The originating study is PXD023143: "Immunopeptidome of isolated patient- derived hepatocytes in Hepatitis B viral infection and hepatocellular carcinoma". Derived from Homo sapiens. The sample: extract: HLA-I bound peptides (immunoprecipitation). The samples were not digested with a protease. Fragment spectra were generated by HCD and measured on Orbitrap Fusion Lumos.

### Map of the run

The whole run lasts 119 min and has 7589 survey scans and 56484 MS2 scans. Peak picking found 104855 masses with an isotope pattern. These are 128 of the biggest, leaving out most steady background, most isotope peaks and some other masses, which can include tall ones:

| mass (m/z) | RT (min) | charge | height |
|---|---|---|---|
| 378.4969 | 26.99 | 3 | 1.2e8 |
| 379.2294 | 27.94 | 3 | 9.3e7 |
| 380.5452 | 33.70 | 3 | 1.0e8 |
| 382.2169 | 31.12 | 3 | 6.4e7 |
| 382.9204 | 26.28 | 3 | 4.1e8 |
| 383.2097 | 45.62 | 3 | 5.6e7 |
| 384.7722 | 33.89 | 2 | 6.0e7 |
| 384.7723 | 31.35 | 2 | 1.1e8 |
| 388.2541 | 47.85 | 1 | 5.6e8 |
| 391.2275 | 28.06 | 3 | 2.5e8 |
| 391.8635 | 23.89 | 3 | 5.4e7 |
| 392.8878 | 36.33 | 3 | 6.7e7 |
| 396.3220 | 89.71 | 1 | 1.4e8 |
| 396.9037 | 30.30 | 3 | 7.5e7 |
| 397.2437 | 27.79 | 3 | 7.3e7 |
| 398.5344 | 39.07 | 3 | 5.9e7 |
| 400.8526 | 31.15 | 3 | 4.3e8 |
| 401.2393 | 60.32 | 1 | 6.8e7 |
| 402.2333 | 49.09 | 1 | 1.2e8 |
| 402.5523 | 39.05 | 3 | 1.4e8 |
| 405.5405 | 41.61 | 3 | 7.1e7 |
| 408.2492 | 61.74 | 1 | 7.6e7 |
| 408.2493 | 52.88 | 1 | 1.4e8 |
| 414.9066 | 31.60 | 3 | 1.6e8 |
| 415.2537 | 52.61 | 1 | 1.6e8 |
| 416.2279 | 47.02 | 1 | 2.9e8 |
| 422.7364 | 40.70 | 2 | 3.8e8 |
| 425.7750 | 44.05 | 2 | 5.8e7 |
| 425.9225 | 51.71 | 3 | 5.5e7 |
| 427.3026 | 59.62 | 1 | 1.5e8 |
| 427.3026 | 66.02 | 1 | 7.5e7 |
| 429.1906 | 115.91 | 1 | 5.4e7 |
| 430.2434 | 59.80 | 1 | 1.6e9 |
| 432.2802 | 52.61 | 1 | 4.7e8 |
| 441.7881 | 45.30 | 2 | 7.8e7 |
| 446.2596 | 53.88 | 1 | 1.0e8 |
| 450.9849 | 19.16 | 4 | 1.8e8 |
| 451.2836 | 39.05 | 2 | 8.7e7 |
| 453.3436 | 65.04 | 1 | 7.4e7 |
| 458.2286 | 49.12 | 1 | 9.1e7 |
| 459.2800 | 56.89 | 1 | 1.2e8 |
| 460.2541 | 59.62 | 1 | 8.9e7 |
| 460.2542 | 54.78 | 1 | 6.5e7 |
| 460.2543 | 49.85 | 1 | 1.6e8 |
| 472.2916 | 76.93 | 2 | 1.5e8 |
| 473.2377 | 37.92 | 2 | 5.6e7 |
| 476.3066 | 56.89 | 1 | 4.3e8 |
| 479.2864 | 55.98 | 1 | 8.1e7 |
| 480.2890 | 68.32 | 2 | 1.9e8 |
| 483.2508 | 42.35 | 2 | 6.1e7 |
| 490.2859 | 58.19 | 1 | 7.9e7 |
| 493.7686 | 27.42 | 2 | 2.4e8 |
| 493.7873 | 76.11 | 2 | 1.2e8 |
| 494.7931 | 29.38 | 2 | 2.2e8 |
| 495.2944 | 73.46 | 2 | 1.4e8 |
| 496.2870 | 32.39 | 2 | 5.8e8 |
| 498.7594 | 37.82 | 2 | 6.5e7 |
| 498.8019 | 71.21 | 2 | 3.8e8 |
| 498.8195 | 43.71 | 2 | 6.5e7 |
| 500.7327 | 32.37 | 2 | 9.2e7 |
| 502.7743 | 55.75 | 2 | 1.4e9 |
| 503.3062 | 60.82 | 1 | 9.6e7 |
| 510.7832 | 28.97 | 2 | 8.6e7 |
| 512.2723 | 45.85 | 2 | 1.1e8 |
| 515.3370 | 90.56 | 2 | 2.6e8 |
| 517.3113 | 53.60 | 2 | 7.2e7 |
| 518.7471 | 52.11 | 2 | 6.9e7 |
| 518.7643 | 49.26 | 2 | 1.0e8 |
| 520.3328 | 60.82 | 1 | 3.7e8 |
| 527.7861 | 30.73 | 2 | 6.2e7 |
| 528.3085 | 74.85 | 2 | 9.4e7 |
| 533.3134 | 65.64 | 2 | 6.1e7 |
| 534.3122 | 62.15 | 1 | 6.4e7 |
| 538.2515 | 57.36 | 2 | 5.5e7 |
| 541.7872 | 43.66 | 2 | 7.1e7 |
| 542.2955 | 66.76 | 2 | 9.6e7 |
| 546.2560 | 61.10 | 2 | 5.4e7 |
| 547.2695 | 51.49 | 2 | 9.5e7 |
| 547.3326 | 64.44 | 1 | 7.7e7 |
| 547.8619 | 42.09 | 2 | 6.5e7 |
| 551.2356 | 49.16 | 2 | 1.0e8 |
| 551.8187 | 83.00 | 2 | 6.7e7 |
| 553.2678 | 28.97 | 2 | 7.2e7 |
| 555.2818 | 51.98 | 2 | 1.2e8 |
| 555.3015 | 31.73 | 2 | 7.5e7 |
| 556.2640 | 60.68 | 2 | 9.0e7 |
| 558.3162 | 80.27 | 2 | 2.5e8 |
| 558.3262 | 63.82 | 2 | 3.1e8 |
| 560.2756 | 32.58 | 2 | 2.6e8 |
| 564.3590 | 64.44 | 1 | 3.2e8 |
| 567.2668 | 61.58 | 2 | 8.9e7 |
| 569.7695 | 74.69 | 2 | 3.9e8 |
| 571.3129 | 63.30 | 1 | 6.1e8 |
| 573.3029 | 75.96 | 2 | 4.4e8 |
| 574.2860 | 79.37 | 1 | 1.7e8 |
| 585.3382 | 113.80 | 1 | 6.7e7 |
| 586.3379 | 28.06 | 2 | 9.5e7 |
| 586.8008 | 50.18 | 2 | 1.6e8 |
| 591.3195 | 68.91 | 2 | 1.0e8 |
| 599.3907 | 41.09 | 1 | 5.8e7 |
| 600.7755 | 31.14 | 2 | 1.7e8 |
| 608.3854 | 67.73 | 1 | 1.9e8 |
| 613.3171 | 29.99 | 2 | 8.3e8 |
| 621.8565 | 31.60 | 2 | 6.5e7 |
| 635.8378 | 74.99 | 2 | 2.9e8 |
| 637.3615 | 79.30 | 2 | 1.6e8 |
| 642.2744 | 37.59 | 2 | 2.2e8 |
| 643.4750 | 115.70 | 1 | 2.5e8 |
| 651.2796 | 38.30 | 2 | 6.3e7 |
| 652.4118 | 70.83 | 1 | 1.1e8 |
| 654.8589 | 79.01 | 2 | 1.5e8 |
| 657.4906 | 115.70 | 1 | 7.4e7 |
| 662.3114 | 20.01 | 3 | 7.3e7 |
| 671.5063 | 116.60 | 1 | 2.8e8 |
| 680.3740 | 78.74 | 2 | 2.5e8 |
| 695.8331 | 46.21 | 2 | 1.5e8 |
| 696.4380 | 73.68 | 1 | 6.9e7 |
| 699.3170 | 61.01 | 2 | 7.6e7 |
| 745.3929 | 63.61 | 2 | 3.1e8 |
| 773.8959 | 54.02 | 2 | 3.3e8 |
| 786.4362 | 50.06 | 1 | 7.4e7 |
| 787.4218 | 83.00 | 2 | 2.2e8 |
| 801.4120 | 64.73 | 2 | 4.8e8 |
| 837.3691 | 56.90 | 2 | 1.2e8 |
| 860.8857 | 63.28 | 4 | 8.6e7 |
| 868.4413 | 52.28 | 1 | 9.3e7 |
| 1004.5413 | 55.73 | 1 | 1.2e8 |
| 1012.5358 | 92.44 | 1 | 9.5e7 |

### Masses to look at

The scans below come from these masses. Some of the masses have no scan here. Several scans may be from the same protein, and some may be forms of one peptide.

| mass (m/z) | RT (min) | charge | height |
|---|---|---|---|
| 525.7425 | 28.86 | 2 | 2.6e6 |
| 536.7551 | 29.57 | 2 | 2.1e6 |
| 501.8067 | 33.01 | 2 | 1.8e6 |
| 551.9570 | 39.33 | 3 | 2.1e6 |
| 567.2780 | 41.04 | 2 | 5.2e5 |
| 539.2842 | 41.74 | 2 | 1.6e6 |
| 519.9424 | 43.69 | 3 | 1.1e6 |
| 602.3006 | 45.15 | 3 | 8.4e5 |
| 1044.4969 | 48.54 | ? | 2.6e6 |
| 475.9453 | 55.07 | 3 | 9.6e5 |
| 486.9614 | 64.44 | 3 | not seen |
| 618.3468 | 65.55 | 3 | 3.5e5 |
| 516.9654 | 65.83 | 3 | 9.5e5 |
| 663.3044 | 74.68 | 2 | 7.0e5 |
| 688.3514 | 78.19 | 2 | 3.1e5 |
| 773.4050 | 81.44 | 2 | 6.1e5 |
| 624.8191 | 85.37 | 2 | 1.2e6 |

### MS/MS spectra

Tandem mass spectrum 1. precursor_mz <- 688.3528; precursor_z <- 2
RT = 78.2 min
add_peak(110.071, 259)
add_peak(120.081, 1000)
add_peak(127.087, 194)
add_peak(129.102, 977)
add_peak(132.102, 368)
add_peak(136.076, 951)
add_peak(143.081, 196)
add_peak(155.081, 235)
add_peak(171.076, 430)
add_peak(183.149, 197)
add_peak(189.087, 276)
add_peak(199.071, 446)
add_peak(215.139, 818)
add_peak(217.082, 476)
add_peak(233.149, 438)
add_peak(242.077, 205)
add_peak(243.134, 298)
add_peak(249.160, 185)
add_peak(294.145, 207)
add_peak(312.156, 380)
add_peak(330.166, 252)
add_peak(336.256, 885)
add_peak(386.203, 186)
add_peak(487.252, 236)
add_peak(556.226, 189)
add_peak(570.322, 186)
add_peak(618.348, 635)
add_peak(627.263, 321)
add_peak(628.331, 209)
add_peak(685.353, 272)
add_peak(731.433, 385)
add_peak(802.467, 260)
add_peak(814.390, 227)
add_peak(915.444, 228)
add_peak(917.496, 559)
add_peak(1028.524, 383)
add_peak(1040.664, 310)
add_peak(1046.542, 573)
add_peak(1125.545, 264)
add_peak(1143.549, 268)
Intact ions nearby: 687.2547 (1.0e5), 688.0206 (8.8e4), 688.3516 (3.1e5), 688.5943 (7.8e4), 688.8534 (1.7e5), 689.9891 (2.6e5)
Ion assignments:
132.102	y1
143.081	internal-AA
189.087	a2
199.071	b2-18
215.139	y2-18
217.082	b2
233.149	y2
243.134	internal-IE
312.156	b3-18
330.166	b3
386.203	internal-KAAD
556.226	b5-18
618.348	y6
627.263	b6-18
731.433	y7
802.467	y8
917.496	y9
1028.524	b10
1046.542	y10
1125.545	b11-18
1143.549	b11
Interpretation: ESIEDALKAADTI
Certainty: confident
From: Carbamoyl-phosphate synthase [ammonia], mitochondrial (CPS1, P31327)

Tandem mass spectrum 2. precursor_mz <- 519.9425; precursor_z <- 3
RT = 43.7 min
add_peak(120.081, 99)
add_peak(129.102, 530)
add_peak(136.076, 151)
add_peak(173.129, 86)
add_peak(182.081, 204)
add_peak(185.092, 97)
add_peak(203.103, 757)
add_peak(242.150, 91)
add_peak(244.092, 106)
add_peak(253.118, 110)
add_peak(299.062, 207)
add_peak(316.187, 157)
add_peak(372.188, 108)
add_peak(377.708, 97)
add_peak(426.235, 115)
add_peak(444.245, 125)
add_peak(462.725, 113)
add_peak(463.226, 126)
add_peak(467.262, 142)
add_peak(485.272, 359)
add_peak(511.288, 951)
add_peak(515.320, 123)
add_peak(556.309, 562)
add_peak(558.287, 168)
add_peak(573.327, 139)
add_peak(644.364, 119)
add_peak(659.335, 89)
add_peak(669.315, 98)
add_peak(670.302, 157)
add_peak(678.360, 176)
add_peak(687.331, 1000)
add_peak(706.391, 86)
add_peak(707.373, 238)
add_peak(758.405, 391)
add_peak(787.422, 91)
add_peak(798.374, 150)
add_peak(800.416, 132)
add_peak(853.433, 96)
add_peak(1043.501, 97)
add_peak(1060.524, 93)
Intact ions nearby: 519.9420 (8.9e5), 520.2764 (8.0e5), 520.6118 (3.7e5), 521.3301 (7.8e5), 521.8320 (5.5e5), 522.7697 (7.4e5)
Ion assignments:
185.092	y2-18
203.103	y2
244.092	internal-NE
372.188	internal-NEK
426.235	b4-18
444.245	b4
485.272	internal-KLNE
515.320	y5
558.287	b5
644.364	y6
659.335	a6
669.315	b6-18
670.302	b6-17
678.360	b12^2
687.331	b6
758.405	y7
800.416	b7
1043.501	b9
Interpretation: SDKLNEINEKIAPS
Certainty: confident
From: Carbamoyl-phosphate synthase [ammonia], mitochondrial (CPS1, P31327)

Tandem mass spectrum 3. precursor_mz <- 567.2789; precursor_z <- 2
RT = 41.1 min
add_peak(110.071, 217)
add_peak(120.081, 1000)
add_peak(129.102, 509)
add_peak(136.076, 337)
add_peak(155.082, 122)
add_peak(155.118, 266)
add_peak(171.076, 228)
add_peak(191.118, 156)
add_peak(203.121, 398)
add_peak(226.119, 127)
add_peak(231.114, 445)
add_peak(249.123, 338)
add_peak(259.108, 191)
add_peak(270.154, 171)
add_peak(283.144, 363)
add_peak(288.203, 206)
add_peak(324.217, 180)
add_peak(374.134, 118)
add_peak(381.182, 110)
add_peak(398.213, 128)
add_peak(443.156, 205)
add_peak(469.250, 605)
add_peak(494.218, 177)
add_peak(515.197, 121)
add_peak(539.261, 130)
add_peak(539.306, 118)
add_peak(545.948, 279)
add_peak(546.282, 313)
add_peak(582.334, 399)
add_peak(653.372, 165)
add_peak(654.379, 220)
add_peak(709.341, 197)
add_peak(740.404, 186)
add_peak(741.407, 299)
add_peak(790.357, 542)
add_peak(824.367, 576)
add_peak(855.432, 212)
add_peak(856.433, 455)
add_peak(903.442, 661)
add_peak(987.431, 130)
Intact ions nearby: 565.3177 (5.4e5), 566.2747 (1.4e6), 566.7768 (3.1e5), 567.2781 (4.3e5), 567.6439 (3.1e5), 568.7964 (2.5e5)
Ion assignments:
129.102	y1-18
203.121	a2
231.114	b2
790.357	y7
903.442	y8
987.431	b9
Interpretation: VMIGENVDEK
Certainty: fairly confident
From: Carbamoyl-phosphate synthase [ammonia], mitochondrial (CPS1, P31327)

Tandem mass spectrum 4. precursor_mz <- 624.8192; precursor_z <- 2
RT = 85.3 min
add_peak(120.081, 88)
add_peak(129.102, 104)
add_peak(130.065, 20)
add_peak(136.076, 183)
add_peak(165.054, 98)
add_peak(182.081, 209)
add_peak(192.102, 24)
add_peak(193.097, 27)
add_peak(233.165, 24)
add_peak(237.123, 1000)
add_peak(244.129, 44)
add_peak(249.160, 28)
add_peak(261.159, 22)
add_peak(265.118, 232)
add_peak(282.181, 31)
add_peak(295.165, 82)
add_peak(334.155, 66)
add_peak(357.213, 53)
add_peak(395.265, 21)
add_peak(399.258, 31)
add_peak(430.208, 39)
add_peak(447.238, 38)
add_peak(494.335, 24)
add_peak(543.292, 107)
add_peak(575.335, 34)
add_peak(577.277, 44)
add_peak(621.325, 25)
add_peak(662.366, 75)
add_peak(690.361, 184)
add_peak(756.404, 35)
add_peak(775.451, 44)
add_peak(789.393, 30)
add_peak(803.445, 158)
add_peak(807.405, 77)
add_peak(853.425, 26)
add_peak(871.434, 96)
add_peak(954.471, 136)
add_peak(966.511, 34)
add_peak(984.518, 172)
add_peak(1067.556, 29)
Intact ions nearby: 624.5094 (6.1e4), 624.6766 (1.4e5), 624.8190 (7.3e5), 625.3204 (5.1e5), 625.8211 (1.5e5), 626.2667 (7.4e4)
Ion assignments:
120.081	imm F
136.076	imm Y
182.081	y1
233.165	internal-FL-28
237.123	a2
244.129	internal-DK
261.159	internal-FL
265.118	b2
295.165	y2
334.155	internal-WF
357.213	internal-IDK
430.208	internal-DKW
447.238	internal-WFL
543.292	internal-IDKW
575.335	internal-KWFL
577.277	internal-DKWF
621.325	b5
756.404	y5
789.393	b6-18
807.405	b6
853.425	y6-18
871.434	y6
954.471	b7
966.511	y7-18
984.518	y7
1067.556	b8
Interpretation: TYIDKWFLY
Certainty: confident
From: Carbamoyl-phosphate synthase [ammonia], mitochondrial (CPS1, P31327)

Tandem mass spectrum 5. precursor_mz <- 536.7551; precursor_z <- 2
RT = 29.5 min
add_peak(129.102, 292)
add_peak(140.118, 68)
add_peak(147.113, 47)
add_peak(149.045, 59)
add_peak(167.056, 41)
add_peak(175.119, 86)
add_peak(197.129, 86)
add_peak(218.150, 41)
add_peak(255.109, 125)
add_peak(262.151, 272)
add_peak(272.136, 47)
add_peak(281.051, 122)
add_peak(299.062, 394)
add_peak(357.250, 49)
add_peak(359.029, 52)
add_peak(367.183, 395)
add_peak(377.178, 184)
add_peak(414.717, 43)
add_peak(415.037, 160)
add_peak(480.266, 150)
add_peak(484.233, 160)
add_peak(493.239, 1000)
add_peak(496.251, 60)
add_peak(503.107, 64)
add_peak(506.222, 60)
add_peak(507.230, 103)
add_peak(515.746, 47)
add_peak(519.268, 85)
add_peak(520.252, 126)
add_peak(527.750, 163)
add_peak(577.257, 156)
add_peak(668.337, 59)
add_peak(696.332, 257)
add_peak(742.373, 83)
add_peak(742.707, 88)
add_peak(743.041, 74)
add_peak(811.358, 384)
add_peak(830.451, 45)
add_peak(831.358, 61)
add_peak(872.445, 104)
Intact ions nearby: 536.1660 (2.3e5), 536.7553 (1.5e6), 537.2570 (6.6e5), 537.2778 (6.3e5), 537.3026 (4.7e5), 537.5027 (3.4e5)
Ion assignments:
197.129	a2
262.151	y2
367.183	y6^2
377.178	y3
484.233	b8^2
496.251	b4
506.222	y4
527.750	parent-18^2
577.257	y5
668.337	a6
696.332	b6
811.358	b7
831.358	y7-17
Interpretation: [Gln->pyro-Glu]-QIDRAEDRS
Certainty: confident
From: Carbamoyl-phosphate synthase [ammonia], mitochondrial (CPS1, P31327)

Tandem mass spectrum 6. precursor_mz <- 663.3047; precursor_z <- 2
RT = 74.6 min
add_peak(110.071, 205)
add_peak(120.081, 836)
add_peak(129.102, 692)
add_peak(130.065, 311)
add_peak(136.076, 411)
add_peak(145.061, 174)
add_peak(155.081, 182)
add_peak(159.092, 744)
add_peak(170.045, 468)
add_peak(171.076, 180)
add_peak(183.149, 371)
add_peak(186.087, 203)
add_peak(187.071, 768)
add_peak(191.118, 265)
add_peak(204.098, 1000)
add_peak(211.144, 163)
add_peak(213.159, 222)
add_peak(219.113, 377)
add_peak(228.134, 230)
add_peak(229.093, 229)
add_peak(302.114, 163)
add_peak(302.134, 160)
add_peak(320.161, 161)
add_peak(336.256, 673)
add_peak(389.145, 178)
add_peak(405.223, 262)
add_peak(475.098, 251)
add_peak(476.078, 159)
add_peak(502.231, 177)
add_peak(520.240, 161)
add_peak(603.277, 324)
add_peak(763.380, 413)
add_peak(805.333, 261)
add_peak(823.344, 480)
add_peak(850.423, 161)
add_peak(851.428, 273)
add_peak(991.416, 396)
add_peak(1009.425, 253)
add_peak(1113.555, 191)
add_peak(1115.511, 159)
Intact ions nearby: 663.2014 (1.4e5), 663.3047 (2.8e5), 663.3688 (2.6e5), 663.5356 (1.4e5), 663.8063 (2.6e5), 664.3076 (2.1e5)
Ion assignments:
120.081	imm F
159.092	imm W
186.087	y2-18
187.071	y2-17
191.118	a2
204.098	y2
219.113	b2
228.134	internal-LN
302.114	internal-DW
302.134	internal-ATE
320.161	b3
389.145	internal-SDW
502.231	b5-18
520.240	b5
603.277	b6-18
805.333	b8-18
823.344	b8
991.416	b9-18
1009.425	b9
Interpretation: FATEATSDWLNA
Certainty: confident
From: Carbamoyl-phosphate synthase [ammonia], mitochondrial (CPS1, P31327)

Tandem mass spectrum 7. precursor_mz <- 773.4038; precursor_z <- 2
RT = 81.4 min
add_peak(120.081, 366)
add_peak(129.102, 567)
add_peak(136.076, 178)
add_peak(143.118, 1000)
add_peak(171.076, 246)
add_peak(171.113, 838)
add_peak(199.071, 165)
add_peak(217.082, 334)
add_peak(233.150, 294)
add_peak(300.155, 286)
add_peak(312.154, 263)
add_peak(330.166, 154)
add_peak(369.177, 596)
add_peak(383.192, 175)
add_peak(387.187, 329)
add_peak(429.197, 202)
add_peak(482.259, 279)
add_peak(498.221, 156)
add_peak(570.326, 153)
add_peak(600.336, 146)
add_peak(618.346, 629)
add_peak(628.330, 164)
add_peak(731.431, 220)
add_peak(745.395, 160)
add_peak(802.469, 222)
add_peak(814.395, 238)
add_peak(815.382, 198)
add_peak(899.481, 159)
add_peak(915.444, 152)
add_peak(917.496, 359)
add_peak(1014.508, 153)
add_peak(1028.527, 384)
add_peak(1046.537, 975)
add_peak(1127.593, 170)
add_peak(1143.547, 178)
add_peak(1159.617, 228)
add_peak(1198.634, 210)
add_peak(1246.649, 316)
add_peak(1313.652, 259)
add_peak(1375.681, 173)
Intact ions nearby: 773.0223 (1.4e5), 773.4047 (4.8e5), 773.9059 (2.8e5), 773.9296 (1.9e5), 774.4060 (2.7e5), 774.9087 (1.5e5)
Relative to scan 1, the neutral mass is about 170.10 Da heavier. The peaks in common include scan 1's y2, y6, y7, y8, y9 and y10. Moved by the same mass: that scan's b2 to 387.187 (b4 here), b10 to 1198.634 (b12 here), b11 to 1313.652 (b13 here).
Ion assignments:
143.118	a2
171.113	b2
199.071	internal-ES-18
217.082	internal-ES
233.150	y2
300.155	b3
330.166	y3-18
369.177	b4-18
387.187	b4
429.197	internal-IEDA
482.259	b5-18
600.336	y6-18
618.346	y6
731.431	y7
802.469	y8
815.382	b8
899.481	y9-18
917.496	y9
1028.527	y10-18
1046.537	y10
1127.593	b11
1159.617	y11
1198.634	b12
1246.649	y12
1313.652	b13
1375.681	y13
Interpretation: AVESIEDALKAADTI
Certainty: confident
From: Carbamoyl-phosphate synthase [ammonia], mitochondrial (CPS1, P31327)

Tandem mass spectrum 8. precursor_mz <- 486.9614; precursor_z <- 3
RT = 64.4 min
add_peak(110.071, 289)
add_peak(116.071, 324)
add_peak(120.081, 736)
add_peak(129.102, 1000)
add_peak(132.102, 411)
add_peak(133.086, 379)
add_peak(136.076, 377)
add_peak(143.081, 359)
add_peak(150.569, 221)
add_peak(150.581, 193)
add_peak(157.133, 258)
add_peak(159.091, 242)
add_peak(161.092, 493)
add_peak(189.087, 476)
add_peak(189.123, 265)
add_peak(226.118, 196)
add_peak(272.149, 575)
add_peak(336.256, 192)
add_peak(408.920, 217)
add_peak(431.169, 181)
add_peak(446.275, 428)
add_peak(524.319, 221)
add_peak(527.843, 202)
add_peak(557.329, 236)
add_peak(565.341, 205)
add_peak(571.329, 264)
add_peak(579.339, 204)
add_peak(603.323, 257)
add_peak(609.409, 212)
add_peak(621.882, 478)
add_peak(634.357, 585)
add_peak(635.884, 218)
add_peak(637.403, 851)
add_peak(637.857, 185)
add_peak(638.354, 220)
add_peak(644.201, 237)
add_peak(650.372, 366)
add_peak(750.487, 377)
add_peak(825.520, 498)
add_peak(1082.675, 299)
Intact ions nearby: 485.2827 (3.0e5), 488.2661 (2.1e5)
Ion assignments:
120.081	imm F
161.092	a2
189.087	b2
189.123	y2
446.275	internal-GFKI
524.319	internal-PQKGI
579.339	b11^2
634.357	b6
635.884	b12^2
637.403	internal-PQKGIL
825.520	y8
Interpretation: STGFKIPQKGILIG
Certainty: fairly confident
From: Carbamoyl-phosphate synthase [ammonia], mitochondrial (CPS1, P31327)

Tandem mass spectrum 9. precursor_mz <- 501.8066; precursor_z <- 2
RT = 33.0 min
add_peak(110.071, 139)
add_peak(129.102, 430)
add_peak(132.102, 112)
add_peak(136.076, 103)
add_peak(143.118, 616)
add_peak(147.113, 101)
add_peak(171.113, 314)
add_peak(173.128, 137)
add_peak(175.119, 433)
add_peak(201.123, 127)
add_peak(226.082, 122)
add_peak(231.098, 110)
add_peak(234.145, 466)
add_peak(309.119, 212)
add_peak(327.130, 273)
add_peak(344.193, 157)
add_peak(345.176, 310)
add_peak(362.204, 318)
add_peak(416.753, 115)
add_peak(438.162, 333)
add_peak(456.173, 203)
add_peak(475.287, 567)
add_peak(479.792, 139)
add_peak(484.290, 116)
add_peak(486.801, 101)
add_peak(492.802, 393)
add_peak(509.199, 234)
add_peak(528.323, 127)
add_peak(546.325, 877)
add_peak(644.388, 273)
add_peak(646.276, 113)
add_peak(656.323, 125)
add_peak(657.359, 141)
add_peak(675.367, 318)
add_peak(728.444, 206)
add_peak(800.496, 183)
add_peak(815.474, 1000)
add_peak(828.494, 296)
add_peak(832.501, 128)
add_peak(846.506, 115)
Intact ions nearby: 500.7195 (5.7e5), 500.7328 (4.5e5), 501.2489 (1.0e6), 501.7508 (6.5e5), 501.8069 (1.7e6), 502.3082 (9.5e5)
Ion assignments:
143.118	a2
171.113	b2
175.119	y1
345.176	b4
416.753	y7^2
492.802	parent-18^2
528.323	y4-17
728.444	y6-17
800.496	a8
815.474	y7-17
828.494	b8
832.501	y7
Interpretation: AVSSIRTLR
Certainty: fairly confident
From: Carbamoyl-phosphate synthase [ammonia], mitochondrial (CPS1, P31327)

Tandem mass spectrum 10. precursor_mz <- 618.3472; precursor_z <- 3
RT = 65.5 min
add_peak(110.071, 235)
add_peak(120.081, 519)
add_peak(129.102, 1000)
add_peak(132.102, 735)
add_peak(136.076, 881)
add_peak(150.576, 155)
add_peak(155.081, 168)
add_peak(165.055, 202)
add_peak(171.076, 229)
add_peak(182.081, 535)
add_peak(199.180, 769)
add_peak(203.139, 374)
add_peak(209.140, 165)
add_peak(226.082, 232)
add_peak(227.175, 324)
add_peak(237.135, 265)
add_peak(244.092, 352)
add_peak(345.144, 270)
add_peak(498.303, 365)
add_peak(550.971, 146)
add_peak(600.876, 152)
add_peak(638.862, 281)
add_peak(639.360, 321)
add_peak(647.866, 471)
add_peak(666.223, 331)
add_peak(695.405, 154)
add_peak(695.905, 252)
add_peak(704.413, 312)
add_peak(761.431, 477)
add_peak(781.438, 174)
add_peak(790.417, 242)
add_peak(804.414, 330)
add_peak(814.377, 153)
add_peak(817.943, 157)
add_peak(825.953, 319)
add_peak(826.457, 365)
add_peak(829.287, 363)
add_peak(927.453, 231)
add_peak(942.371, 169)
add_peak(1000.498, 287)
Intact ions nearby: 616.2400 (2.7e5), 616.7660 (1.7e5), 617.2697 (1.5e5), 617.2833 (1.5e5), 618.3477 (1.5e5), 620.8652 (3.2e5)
Ion assignments:
132.102	y1
203.139	y2
498.303	b5
638.862	b12-18^2
639.360	b12-17^2
647.866	b12^2
695.405	b13-18^2
695.905	b13-18^2 isotope
704.413	b13^2
761.431	b14^2
781.438	b7
825.953	b15^2
826.457	b15^2 isotope
Interpretation: KVAQAPWKAVNTLNEAL
Certainty: fairly confident
From: Carbamoyl-phosphate synthase [ammonia], mitochondrial (CPS1, P31327)

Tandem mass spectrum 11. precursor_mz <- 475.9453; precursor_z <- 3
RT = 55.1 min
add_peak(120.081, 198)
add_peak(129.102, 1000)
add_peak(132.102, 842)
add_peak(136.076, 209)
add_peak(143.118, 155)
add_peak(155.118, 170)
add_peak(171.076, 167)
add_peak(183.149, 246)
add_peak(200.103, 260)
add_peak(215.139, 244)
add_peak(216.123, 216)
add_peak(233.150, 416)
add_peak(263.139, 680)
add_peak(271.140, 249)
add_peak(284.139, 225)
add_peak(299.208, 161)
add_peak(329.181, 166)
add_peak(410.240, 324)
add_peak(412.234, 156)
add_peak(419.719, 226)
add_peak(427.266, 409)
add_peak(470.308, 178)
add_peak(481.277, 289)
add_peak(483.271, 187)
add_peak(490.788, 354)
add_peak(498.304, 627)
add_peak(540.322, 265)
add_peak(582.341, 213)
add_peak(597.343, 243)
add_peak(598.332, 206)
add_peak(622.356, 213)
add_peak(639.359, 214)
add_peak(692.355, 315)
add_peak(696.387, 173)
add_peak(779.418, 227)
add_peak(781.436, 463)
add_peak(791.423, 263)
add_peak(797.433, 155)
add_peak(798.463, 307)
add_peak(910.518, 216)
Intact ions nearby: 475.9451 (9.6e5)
Relative to scan 10, this peptide measures about 427.21 Da lighter. Shared peaks include that scan's b5, b7 and y1.
Ion assignments:
132.102	y1
200.103	internal-AQ
215.139	y2-18
233.150	y2
271.140	internal-AQA
284.139	internal-PW
299.208	b3
329.181	y3-18
410.240	b4-17
412.234	internal-PWK
427.266	b4
470.308	a5
481.277	b5-17
483.271	internal-APWK
490.788	b9^2
498.304	b5
540.322	b10^2
582.341	internal-PWKAV
597.343	b11^2
639.359	b12-17^2
696.387	internal-PWKAVN
781.436	b7
910.518	y8-18
Interpretation: KVAQAPWKAVNTL
Certainty: confident
From: Carbamoyl-phosphate synthase [ammonia], mitochondrial (CPS1, P31327)

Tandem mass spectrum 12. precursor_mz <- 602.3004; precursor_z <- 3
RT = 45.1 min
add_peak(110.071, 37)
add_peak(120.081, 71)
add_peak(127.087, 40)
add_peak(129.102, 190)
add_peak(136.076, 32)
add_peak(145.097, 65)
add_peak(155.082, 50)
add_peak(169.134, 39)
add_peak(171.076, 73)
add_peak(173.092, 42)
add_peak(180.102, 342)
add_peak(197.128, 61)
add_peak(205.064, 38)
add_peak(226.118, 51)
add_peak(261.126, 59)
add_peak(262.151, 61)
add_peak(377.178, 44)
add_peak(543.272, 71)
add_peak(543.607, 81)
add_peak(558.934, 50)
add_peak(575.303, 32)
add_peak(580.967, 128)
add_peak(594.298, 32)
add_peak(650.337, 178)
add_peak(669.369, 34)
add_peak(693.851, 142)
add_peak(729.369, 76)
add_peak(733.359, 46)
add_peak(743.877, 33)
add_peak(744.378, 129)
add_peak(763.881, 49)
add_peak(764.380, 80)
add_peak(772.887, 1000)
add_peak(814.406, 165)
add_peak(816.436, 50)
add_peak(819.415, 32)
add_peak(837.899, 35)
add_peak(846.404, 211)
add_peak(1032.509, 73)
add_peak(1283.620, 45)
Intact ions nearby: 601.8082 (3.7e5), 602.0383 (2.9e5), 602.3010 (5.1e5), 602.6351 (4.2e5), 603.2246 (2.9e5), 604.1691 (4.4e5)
Ion assignments:
197.128	b2-64
205.064	internal-M[Oxidation]G
261.126	b2
262.151	y2
377.178	y3
580.967	parent-64^3
650.337	b12^2
693.851	y12^2
733.359	y6
744.378	y13^2
763.881	y14-18^2
764.380	y14-17^2
772.887	y14^2
814.406	y15-64^2
837.899	y15-17^2
846.404	y15^2
Interpretation: IM[Oxidation]GTSPLQIDRAEDRS
Certainty: confident
From: Carbamoyl-phosphate synthase [ammonia], mitochondrial (CPS1, P31327)

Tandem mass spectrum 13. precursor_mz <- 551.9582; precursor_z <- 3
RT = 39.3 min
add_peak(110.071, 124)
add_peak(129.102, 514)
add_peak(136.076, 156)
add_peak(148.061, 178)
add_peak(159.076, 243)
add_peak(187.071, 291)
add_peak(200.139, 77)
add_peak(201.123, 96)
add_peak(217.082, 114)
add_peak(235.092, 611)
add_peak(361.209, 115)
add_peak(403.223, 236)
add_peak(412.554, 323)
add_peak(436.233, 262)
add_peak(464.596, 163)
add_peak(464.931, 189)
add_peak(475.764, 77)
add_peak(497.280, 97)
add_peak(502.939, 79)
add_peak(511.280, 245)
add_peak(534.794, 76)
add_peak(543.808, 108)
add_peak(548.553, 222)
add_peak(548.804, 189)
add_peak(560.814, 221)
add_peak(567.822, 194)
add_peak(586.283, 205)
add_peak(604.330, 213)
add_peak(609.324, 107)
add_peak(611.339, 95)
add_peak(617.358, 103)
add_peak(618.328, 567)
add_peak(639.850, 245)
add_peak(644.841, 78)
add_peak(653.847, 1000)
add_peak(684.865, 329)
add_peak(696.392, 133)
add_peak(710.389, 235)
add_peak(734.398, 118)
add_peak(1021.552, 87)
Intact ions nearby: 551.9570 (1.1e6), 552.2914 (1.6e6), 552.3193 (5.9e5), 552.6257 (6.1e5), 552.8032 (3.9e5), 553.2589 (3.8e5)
Ion assignments:
110.071	imm H
148.061	y1
159.076	a2
187.071	b2
201.123	internal-IS
217.082	y2-18
235.092	y2
497.280	b10-18^2
534.794	y10^2
586.283	b6
609.324	b12-18^2
618.328	b12^2
644.841	b13-18^2
653.847	b13^2
684.865	y13^2
710.389	b14^2
734.398	y14^2
Interpretation: DAVGKDGRVISHAISE
Certainty: fairly confident
From: Carbamoyl-phosphate synthase [ammonia], mitochondrial (CPS1, P31327)

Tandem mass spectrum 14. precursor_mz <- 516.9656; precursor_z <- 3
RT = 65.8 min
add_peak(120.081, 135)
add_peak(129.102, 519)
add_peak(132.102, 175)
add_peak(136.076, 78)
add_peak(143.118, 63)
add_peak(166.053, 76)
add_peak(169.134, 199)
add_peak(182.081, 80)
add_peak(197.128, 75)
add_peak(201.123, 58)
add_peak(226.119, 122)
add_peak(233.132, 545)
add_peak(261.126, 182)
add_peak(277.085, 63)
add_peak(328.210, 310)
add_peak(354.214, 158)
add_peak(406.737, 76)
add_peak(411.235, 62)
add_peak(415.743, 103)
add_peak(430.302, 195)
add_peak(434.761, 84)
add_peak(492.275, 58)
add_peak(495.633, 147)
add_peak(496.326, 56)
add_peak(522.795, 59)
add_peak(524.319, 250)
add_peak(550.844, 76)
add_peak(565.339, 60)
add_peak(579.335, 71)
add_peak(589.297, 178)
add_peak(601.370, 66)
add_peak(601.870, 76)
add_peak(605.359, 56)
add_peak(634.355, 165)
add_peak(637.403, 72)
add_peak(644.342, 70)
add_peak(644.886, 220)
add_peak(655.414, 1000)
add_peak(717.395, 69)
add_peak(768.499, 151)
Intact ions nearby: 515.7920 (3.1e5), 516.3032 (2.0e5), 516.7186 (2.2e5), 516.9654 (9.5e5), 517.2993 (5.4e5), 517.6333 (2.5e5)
Ion assignments:
120.081	imm F
132.102	y1
197.128	b2-64
201.123	internal-LS
226.119	internal-PQ
233.132	a2
261.126	b2
328.210	y6^2
354.214	internal-PQK
411.235	internal-PQKG
430.302	y4
495.633	parent-64^3
524.319	internal-PQKGI
550.844	y10^2
589.297	b6-64
601.370	y11^2
601.870	y11^2 isotope
644.342	b12-17^2
644.886	y12^2
655.414	y6
717.395	b7-64
768.499	y7
Interpretation: M[Oxidation]LSTGFKIPQKGIL
Certainty: confident
From: Carbamoyl-phosphate synthase [ammonia], mitochondrial (CPS1, P31327)

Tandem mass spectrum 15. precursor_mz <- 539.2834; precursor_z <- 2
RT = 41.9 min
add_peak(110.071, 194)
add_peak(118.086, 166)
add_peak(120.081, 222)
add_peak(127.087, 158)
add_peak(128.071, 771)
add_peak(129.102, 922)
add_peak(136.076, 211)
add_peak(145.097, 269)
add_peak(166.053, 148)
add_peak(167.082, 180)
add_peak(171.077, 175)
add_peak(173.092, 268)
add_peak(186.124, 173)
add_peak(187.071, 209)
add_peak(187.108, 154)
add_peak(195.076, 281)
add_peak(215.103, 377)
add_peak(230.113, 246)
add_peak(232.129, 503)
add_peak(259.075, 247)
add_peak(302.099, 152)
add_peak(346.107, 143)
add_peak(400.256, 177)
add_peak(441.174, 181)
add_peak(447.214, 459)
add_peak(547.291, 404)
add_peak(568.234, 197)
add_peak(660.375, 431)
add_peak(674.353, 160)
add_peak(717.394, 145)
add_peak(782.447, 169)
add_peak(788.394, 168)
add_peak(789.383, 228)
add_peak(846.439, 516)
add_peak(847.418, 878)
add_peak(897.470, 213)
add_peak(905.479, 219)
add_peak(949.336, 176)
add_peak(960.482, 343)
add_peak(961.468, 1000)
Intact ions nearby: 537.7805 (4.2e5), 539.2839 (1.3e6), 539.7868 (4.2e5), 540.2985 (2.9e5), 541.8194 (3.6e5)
Ion assignments:
118.086	y1
145.097	a2
173.092	b2
215.103	y2-17
232.129	y2
400.256	b4
547.291	b5
660.375	b6
717.394	b7
846.439	b8
905.479	y8
960.482	b9
Interpretation: ATKVM[Oxidation]IGENV
Certainty: confident
From: Carbamoyl-phosphate synthase [ammonia], mitochondrial (CPS1, P31327)

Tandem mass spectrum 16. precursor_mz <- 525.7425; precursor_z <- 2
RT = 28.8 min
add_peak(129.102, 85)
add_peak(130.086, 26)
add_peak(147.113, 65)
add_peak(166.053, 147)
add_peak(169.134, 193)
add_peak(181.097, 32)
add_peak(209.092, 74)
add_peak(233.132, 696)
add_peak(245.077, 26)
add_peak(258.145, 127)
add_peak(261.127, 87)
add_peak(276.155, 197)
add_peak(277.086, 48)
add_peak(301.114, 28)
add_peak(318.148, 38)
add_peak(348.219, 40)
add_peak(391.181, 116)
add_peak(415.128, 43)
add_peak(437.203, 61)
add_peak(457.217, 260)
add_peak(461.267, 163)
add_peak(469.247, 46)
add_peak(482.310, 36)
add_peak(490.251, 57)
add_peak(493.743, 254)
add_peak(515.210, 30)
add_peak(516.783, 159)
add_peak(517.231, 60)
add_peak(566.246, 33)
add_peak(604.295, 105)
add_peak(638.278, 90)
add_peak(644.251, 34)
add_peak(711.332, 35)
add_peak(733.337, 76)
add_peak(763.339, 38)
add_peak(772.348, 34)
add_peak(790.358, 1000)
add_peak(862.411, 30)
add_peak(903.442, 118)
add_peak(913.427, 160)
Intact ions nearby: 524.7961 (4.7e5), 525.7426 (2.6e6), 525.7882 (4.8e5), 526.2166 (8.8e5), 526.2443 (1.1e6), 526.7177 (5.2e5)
Ion assignments:
129.102	y1-18
130.086	y1-17
147.113	y1
233.132	a2
245.077	internal-DE
258.145	y2-18
261.127	b2
276.155	y2
301.114	internal-GEN
318.148	b3
391.181	y3
490.251	y4
493.743	parent-64^2
517.231	parent-17^2
604.295	y5
711.332	b7-64
733.337	y6
772.348	y7-18
790.358	y7
903.442	y8
Interpretation: M[Oxidation]IGENVDEK
Certainty: confident
From: Carbamoyl-phosphate synthase [ammonia], mitochondrial (CPS1, P31327)

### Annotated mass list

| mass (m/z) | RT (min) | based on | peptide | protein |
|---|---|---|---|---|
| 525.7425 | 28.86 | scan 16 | M[Oxidation]IGENVDEK | CPS1 |
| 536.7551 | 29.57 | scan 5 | [Gln->pyro-Glu]-QIDRAEDRS | CPS1 |
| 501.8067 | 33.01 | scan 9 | AVSSIRTLR | CPS1 |
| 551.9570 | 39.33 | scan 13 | DAVGKDGRVISHAISE | CPS1 |
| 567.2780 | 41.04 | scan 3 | VMIGENVDEK | CPS1 |
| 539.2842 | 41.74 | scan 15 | ATKVM[Oxidation]IGENV | CPS1 |
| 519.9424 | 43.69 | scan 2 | SDKLNEINEKIAPS | CPS1 |
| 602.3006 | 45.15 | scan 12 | IM[Oxidation]GTSPLQIDRAEDRS | CPS1 |
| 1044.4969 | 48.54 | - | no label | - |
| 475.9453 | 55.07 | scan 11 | KVAQAPWKAVNTL | CPS1 |
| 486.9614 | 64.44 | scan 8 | STGFKIPQKGILIG | CPS1 |
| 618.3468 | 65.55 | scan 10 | KVAQAPWKAVNTLNEAL | CPS1 |
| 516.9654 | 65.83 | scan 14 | M[Oxidation]LSTGFKIPQKGIL | CPS1 |
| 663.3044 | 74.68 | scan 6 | FATEATSDWLNA | CPS1 |
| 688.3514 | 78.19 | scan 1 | ESIEDALKAADTI | CPS1 |
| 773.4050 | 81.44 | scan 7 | AVESIEDALKAADTI | CPS1 |
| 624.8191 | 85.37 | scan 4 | TYIDKWFLY | CPS1 |

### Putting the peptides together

- Scans 1, 2, 3, 4, 5, 6, 7, 8, 9, 10, 11, 12, 13, 14, 15 and 16: 16 peptides of Carbamoyl-phosphate synthase [ammonia], mitochondrial (CPS1, P31327). These scans cover residues 551-564, 566-580, 871-879, 996-1004, 1075-1090, 1100-1116, 1179-1194, 1279-1291, 1350-1365 and 1389-1400 of its 1500 residues.